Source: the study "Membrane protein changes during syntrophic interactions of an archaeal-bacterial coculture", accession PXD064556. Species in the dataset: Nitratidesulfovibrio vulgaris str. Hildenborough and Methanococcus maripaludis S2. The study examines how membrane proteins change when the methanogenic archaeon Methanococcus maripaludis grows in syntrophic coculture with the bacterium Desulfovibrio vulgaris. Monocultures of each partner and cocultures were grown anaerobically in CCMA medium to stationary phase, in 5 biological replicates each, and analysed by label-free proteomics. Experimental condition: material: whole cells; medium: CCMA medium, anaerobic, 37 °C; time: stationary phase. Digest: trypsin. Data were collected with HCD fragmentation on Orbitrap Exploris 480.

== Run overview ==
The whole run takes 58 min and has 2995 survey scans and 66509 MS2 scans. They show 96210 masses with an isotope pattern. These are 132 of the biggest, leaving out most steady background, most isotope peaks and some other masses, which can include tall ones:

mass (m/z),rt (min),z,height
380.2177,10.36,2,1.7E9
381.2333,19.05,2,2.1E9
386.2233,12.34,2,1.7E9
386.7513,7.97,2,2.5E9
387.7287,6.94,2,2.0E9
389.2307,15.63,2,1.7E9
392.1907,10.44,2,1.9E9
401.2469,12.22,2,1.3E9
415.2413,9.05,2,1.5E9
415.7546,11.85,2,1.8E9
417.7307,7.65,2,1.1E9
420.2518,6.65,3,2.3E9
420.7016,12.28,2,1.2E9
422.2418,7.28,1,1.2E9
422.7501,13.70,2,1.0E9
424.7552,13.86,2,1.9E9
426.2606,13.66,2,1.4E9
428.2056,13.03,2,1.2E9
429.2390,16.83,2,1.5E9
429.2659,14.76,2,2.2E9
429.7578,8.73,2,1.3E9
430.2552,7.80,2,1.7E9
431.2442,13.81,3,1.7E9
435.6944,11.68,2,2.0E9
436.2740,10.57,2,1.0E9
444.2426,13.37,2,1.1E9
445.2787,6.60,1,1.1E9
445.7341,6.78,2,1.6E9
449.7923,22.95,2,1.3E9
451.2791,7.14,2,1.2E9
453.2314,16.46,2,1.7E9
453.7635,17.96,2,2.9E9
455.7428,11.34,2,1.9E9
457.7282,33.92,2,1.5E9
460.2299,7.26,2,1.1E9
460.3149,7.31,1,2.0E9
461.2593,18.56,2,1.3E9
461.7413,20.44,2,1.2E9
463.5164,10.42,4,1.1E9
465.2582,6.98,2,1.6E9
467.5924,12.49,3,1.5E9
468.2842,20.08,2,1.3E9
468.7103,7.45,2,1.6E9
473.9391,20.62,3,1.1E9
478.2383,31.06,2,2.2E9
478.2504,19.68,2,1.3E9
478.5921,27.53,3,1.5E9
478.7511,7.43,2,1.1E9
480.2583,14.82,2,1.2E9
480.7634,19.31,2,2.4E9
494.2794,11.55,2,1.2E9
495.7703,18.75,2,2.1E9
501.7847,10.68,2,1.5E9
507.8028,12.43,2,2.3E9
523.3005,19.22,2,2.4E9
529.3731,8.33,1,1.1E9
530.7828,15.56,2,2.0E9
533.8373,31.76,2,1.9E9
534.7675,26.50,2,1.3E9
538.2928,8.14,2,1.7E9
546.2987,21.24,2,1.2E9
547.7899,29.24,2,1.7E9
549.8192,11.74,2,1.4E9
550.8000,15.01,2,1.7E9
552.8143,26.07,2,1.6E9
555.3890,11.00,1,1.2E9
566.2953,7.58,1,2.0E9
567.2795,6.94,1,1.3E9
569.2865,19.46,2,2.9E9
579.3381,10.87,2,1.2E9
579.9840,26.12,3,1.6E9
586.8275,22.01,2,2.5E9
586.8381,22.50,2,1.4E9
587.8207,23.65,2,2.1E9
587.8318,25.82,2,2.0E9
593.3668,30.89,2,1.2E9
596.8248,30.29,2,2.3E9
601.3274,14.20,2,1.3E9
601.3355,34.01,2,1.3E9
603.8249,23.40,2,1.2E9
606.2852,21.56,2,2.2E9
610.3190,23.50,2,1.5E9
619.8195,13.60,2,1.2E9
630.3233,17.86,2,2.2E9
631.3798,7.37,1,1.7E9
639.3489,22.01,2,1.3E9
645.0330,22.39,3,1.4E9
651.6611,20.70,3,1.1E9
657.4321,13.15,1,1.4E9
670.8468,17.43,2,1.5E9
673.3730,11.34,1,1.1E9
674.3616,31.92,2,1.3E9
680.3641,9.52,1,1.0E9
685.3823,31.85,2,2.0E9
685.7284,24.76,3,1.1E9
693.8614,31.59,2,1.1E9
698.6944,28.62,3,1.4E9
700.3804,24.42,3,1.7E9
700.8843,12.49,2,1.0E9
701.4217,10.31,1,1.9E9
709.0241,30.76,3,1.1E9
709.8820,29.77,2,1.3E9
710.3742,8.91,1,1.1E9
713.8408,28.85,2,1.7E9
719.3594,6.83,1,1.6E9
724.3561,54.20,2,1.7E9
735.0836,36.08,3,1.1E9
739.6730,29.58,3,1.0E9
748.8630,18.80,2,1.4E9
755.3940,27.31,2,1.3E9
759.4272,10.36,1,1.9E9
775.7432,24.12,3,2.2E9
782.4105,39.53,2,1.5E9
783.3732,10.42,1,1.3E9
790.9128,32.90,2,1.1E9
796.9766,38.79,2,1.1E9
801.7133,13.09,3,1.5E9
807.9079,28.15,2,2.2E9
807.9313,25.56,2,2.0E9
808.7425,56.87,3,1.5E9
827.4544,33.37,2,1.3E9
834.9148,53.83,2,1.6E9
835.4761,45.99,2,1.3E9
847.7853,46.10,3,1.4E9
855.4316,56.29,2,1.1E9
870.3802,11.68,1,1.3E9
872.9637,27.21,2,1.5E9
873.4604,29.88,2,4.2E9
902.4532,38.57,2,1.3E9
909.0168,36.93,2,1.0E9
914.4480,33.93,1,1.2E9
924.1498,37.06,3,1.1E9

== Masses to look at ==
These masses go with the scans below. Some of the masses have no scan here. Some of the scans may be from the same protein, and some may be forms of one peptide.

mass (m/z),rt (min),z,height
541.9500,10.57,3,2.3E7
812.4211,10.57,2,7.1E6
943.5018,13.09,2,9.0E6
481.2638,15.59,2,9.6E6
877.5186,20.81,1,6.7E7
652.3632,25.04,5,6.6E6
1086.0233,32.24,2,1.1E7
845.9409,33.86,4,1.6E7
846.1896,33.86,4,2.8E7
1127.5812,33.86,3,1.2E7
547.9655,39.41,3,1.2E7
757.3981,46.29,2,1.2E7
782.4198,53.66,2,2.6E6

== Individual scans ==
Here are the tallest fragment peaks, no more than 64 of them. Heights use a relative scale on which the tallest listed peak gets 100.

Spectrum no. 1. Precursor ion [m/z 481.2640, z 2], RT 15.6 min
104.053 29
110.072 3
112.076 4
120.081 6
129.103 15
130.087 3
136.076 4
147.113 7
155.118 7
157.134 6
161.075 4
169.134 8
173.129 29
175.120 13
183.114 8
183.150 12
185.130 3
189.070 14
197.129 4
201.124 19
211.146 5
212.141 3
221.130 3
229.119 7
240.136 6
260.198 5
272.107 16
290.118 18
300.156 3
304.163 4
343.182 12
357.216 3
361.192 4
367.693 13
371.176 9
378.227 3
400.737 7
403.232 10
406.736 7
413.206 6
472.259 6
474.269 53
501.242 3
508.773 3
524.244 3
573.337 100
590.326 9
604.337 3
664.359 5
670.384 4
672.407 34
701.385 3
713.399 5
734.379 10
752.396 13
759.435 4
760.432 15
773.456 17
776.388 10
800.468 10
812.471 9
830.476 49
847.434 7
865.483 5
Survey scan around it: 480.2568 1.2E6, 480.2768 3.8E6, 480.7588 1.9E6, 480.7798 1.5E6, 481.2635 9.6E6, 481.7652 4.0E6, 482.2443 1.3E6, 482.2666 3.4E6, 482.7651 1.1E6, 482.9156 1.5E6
Candidate sequences:
- MGTVVAVER, probability 99%
Source protein: Methionine--tRNA ligase (metG, Q72AE2, Nitratidesulfovibrio vulgaris)
Identified fragments:
mz,ion
104.053,imm M
161.075,a2
173.129,TV-CO internal
175.120,y1
183.114,TV-H2O internal
189.070,b2
201.124,TV internal
229.119,VE internal
272.107,b3-H2O
290.118,b3
300.156,AVE internal
304.163,y2
357.216,GTVV internal
371.176,b4-H2O
378.227,y7-H2O^2
403.232,y3
406.736,y8-H2O^2
472.259,precursor-H2O^2
474.269,y4
573.337,y5
672.407,y6
773.456,y7
812.471,y8-H2O
830.476,y8

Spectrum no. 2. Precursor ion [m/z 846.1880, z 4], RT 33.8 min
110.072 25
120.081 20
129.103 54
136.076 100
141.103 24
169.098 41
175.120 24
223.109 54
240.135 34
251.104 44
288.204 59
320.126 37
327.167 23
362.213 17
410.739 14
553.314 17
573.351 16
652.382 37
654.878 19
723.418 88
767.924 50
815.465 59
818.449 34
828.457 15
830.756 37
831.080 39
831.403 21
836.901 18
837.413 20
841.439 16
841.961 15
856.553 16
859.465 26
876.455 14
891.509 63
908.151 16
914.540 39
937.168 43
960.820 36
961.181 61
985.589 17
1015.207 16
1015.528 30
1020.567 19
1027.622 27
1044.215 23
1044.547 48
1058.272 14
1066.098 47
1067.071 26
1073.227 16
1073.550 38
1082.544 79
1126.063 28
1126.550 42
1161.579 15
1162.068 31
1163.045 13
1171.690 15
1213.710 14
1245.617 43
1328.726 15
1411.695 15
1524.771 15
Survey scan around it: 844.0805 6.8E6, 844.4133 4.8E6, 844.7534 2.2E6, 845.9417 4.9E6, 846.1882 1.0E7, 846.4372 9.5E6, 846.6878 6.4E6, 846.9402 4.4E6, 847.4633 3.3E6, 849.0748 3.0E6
Candidate sequences:
- NAKPAAVAPAPAASPAEDAGVIDFEDFQKVDIR at M+1, probability 90%
Source protein: Methionine--tRNA ligase (metG, Q72AE2, Nitratidesulfovibrio vulgaris)
Identified fragments:
mz,ion
120.081,imm F
175.120,y1
240.135,PAA internal
288.204,y2
327.167,PAAS internal
362.213,b8^2
410.739,b9^2
553.314,b6
652.382,b7
723.418,b8
830.756,y23^3
841.439,precursor-H2O^4
876.455,y15^2
891.509,b10
1020.567,y8
1082.544,y19^2
1126.063,y20^2
1161.579,y21^2
1245.617,y23^2
1411.695,y11
1524.771,y12

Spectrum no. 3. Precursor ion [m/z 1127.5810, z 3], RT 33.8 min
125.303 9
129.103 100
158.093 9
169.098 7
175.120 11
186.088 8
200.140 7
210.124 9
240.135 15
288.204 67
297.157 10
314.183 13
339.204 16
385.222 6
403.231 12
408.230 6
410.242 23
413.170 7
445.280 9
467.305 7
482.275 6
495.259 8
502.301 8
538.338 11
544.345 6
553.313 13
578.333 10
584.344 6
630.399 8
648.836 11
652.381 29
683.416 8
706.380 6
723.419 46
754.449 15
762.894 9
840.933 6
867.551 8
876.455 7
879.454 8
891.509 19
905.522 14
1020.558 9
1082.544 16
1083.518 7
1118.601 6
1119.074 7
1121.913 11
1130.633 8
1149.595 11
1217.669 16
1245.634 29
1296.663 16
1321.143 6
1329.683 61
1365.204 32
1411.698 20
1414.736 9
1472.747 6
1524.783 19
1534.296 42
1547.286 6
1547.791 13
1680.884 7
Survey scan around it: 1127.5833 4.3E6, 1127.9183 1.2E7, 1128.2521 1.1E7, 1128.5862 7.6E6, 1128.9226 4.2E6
Candidate sequences:
- NAKPAAVAPAPAASPAEDAGVIDFEDFQKVDIR, probability 99%
Source protein: Methionine--tRNA ligase (metG, Q72AE2, Nitratidesulfovibrio vulgaris)
Identified fragments:
mz,ion
158.093,a2
169.098,PA internal
175.120,y1
186.088,b2
200.140,AK internal
240.135,PAA internal
288.204,y2
297.157,b3-NH3
314.183,b3
339.204,PAAV internal
385.222,y3-H2O
403.231,y3
410.242,PAAVA internal
413.170,PAED internal
482.275,b5
495.259,PAPAAS internal
502.301,y4
553.313,b6
630.399,y5
648.836,y10^2
652.381,b7
723.419,b8
762.894,y12^2
840.933,y14^2
876.455,y15^2
879.454,b20^2
891.509,b10
905.522,y7
1020.558,y8
1082.544,y19^2
1121.913,precursor-NH3^3
1130.633,b13
1149.595,y9
1217.669,b14
1245.634,y23^2
1296.663,y10
1321.143,y25-NH3^2
1411.698,y11
1524.783,y12
1534.296,y30^2
1547.286,b31^2
1547.791,b31^2 isotope
1680.884,y14

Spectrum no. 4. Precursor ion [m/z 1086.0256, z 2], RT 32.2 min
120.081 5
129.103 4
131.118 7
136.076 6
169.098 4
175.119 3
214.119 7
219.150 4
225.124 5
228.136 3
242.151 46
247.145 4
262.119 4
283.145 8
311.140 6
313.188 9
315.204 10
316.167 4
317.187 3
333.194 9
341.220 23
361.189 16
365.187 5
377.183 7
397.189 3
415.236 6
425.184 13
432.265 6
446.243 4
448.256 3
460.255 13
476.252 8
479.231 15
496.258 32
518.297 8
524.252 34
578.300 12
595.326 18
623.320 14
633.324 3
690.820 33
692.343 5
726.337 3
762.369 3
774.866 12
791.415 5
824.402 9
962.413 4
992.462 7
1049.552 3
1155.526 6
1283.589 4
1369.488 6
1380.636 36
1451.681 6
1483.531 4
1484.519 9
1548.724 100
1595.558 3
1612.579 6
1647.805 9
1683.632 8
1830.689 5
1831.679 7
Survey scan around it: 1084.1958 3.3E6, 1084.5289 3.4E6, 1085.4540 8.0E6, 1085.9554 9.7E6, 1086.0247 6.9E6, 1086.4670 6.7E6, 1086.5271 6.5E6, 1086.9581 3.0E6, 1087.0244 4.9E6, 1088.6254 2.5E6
Candidate sequences:
- YFGGVVPAPGAYTEEDETLR, probability 99%
Source protein: Methionine--tRNA ligase (metG, Q72AE2, Nitratidesulfovibrio vulgaris)
Identified fragments:
mz,ion
120.081,imm F
136.076,imm Y
169.098,PA internal
175.119,y1
214.119,GGV internal
262.119,FGG internal
283.145,a2
311.140,b2
313.188,GGVV internal
361.189,FGGV internal
397.189,a4
425.184,b4
496.258,a5
518.297,y4
524.252,b5
595.326,a6
623.320,b6
633.324,y5
690.820,y12^2
726.337,y13^2
762.369,y6
774.866,y14^2
791.415,b8
824.402,y15^2
992.462,y8
1155.526,y9
1283.589,y11
1380.636,y12
1451.681,y13
1548.724,y14
1647.805,y15

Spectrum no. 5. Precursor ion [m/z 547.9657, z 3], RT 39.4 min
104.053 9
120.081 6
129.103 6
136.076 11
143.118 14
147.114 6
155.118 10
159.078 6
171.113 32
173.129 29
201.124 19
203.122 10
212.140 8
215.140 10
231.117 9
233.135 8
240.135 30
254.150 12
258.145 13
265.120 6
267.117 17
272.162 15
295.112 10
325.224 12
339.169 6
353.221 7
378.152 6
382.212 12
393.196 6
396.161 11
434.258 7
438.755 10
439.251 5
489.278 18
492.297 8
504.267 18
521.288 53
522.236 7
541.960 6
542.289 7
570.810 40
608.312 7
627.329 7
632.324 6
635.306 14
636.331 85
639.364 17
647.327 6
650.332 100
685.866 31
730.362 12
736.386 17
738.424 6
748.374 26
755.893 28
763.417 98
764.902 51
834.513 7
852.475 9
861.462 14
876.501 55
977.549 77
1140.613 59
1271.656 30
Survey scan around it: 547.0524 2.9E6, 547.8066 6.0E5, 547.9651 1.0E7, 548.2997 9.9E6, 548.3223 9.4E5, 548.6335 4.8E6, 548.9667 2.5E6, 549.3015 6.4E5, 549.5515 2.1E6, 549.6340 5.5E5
Candidate sequences:
- LGTVMYTLLESMRK, probability 99%
Source protein: Methionine--tRNA ligase (metG, Q72AE2, Nitratidesulfovibrio vulgaris)
Identified fragments:
mz,ion
104.053,imm M
129.103,y1-H2O
136.076,imm Y
143.118,a2
147.114,y1
159.078,GT internal
171.113,b2
173.129,TV-CO internal
201.124,TV internal
203.122,VM-CO internal
215.140,TL internal
231.117,VM internal
240.135,GTV-H2O internal
254.150,b3-H2O
258.145,GTV internal
265.120,YT internal
267.117,MY-CO internal
272.162,b3
295.112,MY internal
353.221,b4-H2O
378.152,MYT-H2O internal
382.212,y6^2
396.161,MYT internal
434.258,y3
438.755,y7^2
489.278,y8^2
504.267,y4-NH3
521.288,y4
541.960,precursor-H2O^3
542.289,precursor-NH3^3
570.810,y9^2
627.329,y10-H2O^2
632.324,y5-H2O
636.331,y10^2
647.327,b6-H2O
650.332,y5
685.866,y11^2
736.386,y12^2
755.893,y13-H2O^2
763.417,y6
764.902,y13^2
861.462,b8-H2O
876.501,y7
977.549,y8
1140.613,y9
1271.656,y10

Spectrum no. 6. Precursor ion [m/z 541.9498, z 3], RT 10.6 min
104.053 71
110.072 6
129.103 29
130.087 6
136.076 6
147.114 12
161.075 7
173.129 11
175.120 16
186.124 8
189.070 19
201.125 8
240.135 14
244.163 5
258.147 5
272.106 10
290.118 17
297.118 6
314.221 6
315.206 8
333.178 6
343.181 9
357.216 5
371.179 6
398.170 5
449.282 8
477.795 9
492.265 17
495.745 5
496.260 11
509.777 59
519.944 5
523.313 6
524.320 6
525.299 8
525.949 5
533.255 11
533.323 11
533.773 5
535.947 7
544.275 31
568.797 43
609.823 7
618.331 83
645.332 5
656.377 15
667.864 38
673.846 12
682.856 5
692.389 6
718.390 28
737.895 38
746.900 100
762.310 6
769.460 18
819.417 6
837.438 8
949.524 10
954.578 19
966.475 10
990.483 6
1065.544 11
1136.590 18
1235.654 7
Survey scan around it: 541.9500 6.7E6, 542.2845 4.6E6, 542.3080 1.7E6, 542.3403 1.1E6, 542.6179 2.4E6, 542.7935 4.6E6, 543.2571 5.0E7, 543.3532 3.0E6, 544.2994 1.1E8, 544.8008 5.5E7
Compared with scan 1, the neutral mass is about 662.31 Da heavier. The peaks in common include that scan's b2 and b3. Shifted by that mass: scan 1's y1 to 837.438 (y7 here), y2 to 966.475 (y8 here), y3 to 1065.544 (y9 here), y4 to 1136.590 (y10 here), y5 to 1235.654 (y11 here).
Candidate sequences:
- MGTVVAVERHPNADK, probability 99%
Source protein: Methionine--tRNA ligase (metG, Q72AE2, Nitratidesulfovibrio vulgaris)
Identified fragments:
mz,ion
104.053,imm M
110.072,imm H
129.103,y1-H2O
130.087,y1-NH3
147.114,y1
161.075,a2
173.129,TV-CO internal
189.070,b2
201.125,TV internal
240.135,GTV-H2O internal
258.147,GTV internal
272.106,b3-H2O
290.118,b3
333.178,y3
357.216,GTVV internal
371.179,b4-H2O
398.170,PNAD internal
535.947,precursor-H2O^3
544.275,y5
568.797,y10^2
609.823,y11-NH3^2
618.331,y11^2
667.864,y12^2
718.390,y13^2
737.895,y14-H2O^2
746.900,y14^2
837.438,y7
966.475,y8
1065.544,y9
1136.590,y10
1235.654,y11
Probable co-eluting peptide: KGKLDPVIGR (2+, m/z 541.84): y1 175.120, b2 186.124, b3 314.221, y6 656.377, y7 769.460, y9 954.578

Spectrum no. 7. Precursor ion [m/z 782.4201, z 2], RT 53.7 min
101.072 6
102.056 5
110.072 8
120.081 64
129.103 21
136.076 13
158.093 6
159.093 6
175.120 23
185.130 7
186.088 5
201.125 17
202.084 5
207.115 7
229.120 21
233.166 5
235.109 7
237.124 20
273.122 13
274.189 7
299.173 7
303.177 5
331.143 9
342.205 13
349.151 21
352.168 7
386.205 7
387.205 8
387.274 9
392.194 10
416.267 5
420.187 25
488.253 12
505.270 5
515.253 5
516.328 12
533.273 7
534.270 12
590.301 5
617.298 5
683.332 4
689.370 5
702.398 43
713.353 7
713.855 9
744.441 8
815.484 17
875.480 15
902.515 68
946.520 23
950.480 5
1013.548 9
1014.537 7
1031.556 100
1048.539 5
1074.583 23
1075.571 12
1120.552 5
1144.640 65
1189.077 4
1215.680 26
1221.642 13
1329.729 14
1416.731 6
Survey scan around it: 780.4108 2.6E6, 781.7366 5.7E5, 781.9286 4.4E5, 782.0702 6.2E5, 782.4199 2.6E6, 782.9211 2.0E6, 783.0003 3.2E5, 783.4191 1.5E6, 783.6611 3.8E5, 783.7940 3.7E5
Candidate sequences:
- FSNALESLWELVR, probability 99%
Source protein: Methionine--tRNA ligase (metG, Q72AE2, Nitratidesulfovibrio vulgaris)
Identified fragments:
mz,ion
102.056,imm E
120.081,imm F
158.093,y1-NH3
159.093,imm W
175.120,y1
185.130,AL internal
186.088,NA internal
201.125,SL internal
202.084,SN internal
207.115,a2
235.109,b2
273.122,SNA internal
274.189,y2
299.173,NAL internal
331.143,b3-H2O
349.151,b3
386.205,SNAL internal
387.205,SLW internal
387.274,y3
392.194,a4
420.187,b4
533.273,b5
702.398,y5
815.484,y6
902.515,y7
1013.548,y8-H2O
1014.537,y8-NH3
1031.556,y8
1144.640,y9
1215.680,y10
1329.729,y11
Probable co-eluting peptide: DILFQAMQTVLAGR (2+, m/z 781.93): b2 229.120, y3 303.177, b3 342.205, y4 416.267, y7 744.441, y8 875.480, y9 946.520, y10 1074.583, y11 1221.642

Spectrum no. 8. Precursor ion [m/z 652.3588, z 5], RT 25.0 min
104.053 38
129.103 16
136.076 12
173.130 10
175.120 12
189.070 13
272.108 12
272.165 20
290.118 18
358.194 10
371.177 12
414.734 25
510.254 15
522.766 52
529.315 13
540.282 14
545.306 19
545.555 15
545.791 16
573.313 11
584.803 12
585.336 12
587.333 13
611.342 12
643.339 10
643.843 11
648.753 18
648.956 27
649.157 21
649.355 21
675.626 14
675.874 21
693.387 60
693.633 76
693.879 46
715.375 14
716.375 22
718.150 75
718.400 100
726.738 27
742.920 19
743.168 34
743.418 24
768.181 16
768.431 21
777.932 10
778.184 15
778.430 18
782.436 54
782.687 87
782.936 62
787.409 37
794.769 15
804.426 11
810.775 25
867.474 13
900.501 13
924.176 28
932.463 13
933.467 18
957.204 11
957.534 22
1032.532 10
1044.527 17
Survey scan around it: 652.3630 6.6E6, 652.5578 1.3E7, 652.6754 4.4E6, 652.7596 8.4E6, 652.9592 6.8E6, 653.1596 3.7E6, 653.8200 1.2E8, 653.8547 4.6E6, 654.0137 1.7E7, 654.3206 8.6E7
Compared with scan 1, this peptide measures about 2296.24 Da heavier. Shared peaks include that scan's b2, b3 and y1.
Candidate sequences:
- MGTVVAVERHPNADKLLRVEVDLGEEKPR, probability 90%
Source protein: Methionine--tRNA ligase (metG, Q72AE2, Nitratidesulfovibrio vulgaris)
Identified fragments:
mz,ion
104.053,imm M
175.120,y1
189.070,b2
272.108,b3-H2O
290.118,b3
358.194,y6^2
371.177,b4-H2O
414.734,y7^2
529.315,y4
611.342,b17^3
648.753,precursor-H2O^5
648.956,precursor-NH3^5
649.157,precursor-NH3^5 isotope
649.355,precursor-NH3^5 2nd isotope
715.375,y6
726.738,y19^3
787.409,b8
810.775,b22^3
867.474,b24^3
900.501,y23^3
924.176,y24^3
957.204,y25^3
957.534,y25^3 isotope

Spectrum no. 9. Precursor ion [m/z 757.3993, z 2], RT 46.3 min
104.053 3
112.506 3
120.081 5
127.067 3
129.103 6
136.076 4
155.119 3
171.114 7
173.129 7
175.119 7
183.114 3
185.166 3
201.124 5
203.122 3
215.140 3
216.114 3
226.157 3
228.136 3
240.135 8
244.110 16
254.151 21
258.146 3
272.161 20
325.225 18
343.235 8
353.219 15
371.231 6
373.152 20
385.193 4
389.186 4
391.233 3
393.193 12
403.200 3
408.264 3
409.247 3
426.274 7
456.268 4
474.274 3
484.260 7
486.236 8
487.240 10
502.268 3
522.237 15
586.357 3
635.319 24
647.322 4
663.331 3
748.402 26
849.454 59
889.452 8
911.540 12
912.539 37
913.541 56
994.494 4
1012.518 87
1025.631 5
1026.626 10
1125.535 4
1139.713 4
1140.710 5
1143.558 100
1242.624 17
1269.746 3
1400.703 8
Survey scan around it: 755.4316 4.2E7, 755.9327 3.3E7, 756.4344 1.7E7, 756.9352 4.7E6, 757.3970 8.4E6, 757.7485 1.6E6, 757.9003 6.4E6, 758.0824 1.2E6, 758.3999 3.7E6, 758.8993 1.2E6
Compared with scan 5, the neutral mass is about 128.09 Da lighter. Recurring here: scan 5's b2 and b3. Shifted by that mass: scan 5's y4 to 393.193 (y3 here), y5 to 522.237 (y4 here), y6 to 635.319 (y5 here), y7 to 748.402 (y6 here), y8 to 849.454 (y7 here).
Candidate sequences:
- LGTVMYTLLESMR, probability 99%
Source protein: Methionine--tRNA ligase (metG, Q72AE2, Nitratidesulfovibrio vulgaris)
Identified fragments:
mz,ion
104.053,imm M
136.076,imm Y
171.114,b2
173.129,TV-CO internal
175.119,y1
183.114,TV-H2O internal
201.124,TV internal
215.140,TL internal
240.135,GTV-H2O internal
254.151,b3-H2O
258.146,GTV internal
272.161,b3
343.235,a4
353.219,b4-H2O
371.231,b4
389.186,GTVM internal
393.193,y3
474.274,a5
484.260,b5-H2O
502.268,b5
522.237,y4
635.319,y5
647.322,b6-H2O
663.331,y11-H2O^2
748.402,y6
849.454,y7
1012.518,y8
1143.558,y9
1242.624,y10
1400.703,y12

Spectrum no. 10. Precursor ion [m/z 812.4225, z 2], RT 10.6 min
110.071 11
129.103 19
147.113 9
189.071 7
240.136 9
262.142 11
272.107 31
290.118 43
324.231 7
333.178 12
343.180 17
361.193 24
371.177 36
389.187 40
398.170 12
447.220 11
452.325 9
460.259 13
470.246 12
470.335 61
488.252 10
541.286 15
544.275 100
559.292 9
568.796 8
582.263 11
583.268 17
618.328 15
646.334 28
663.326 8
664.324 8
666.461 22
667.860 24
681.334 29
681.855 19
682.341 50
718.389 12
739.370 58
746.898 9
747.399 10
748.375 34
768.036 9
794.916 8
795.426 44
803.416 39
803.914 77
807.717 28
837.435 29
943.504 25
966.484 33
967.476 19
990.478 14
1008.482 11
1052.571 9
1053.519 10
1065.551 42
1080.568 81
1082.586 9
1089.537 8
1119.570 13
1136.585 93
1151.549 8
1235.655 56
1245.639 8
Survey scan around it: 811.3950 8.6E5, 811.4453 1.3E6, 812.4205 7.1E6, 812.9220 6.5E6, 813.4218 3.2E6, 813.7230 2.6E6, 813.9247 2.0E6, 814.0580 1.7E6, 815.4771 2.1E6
The same neutral mass as scan 6, in a different charge state and at about the same time. Recurring here: that scan's y9, y10, y10^2, y11, y11^2, y12^2, y13^2 and y14^2.
Candidate sequences:
- MGTVVAVERHPNADK, probability 99%
Source protein: Methionine--tRNA ligase (metG, Q72AE2, Nitratidesulfovibrio vulgaris)
Identified fragments:
mz,ion
110.071,imm H
129.103,y1-H2O
147.113,y1
189.071,b2
262.142,y2
272.107,b3-H2O
290.118,b3
333.178,y3
361.193,a4
371.177,b4-H2O
389.187,b4
398.170,PNAD internal
447.220,y4
460.259,a5
470.246,b5-H2O
488.252,b5
541.286,b6-H2O
544.275,y5
559.292,b6
568.796,y10^2
618.328,y11^2
646.334,b12^2
663.326,y6-H2O
667.860,y12^2
681.334,y6
681.855,b13^2
718.389,y13^2
739.370,b14^2
746.898,y14^2
747.399,y14^2 isotope
803.416,precursor-H2O^2
803.914,precursor-NH3^2
837.435,y7
943.504,b9
966.484,y8
1052.571,a10
1065.551,y9
1080.568,b10
1119.570,y10-NH3
1136.585,y10
1235.655,y11

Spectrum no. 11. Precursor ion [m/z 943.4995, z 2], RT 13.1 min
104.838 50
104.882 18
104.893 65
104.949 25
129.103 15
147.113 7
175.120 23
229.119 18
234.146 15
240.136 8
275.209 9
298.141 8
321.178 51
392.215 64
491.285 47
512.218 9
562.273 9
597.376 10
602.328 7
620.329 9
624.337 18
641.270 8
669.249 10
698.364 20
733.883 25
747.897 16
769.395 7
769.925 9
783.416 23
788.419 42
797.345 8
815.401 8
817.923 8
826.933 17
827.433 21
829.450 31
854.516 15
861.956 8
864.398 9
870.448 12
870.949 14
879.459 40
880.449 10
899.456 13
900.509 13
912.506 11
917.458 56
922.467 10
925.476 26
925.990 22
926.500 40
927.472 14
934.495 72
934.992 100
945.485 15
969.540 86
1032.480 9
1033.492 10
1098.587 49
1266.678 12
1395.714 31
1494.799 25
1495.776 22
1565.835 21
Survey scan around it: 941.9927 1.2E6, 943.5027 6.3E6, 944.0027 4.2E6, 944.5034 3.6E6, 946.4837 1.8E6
Candidate sequences:
- VELVREKDEPAEVASSK, probability 99%
Source protein: Methionine--tRNA ligase (metG, Q72AE2, Nitratidesulfovibrio vulgaris)
Identified fragments:
mz,ion
129.103,y1-H2O
147.113,y1
229.119,b2
234.146,y2
298.141,EPA internal
321.178,y3
392.215,y4
491.285,y5
597.376,b5
620.329,y6
698.364,b12^2
747.897,b13^2
783.416,b14^2
788.419,y8
817.923,b15-H2O^2
826.933,b15^2
827.433,b15^2 isotope
829.450,y15^2
854.516,b7
870.448,b16^2
870.949,b16^2 isotope
899.456,y9-H2O
917.458,y9
934.495,precursor-H2O^2
934.992,precursor-NH3^2
969.540,b8
1032.480,y10
1033.492,y10 isotope
1098.587,b9
1266.678,b11
1395.714,b12
1494.799,b13
1565.835,b14

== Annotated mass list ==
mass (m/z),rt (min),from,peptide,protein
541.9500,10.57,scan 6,MGTVVAVERHPNADK,metG
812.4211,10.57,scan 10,MGTVVAVERHPNADK,metG
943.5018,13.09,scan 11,VELVREKDEPAEVASSK,metG
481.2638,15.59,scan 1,MGTVVAVER,metG
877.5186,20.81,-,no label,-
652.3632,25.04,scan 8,MGTVVAVERHPNADKLLRVEVDLGEEKPR,metG
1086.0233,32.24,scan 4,YFGGVVPAPGAYTEEDETLR,metG
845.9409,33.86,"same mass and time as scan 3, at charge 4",NAKPAAVAPAPAASPAEDAGVIDFEDFQKVDIR,metG
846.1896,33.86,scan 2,NAKPAAVAPAPAASPAEDAGVIDFEDFQKVDIR at M+1,metG
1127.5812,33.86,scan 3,NAKPAAVAPAPAASPAEDAGVIDFEDFQKVDIR,metG
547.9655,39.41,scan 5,LGTVMYTLLESMRK,metG
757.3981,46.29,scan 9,LGTVMYTLLESMR,metG
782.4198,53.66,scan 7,FSNALESLWELVR,metG

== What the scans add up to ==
- Scans 1, 2, 3, 4, 5, 6, 7, 8, 9, 10 and 11: 9 peptides of Methionine--tRNA ligase (metG, Q72AE2, Nitratidesulfovibrio vulgaris). These scans cover residues 366-385, 404-416, 439-452, 509-525 and 537-598 of its 663 residues.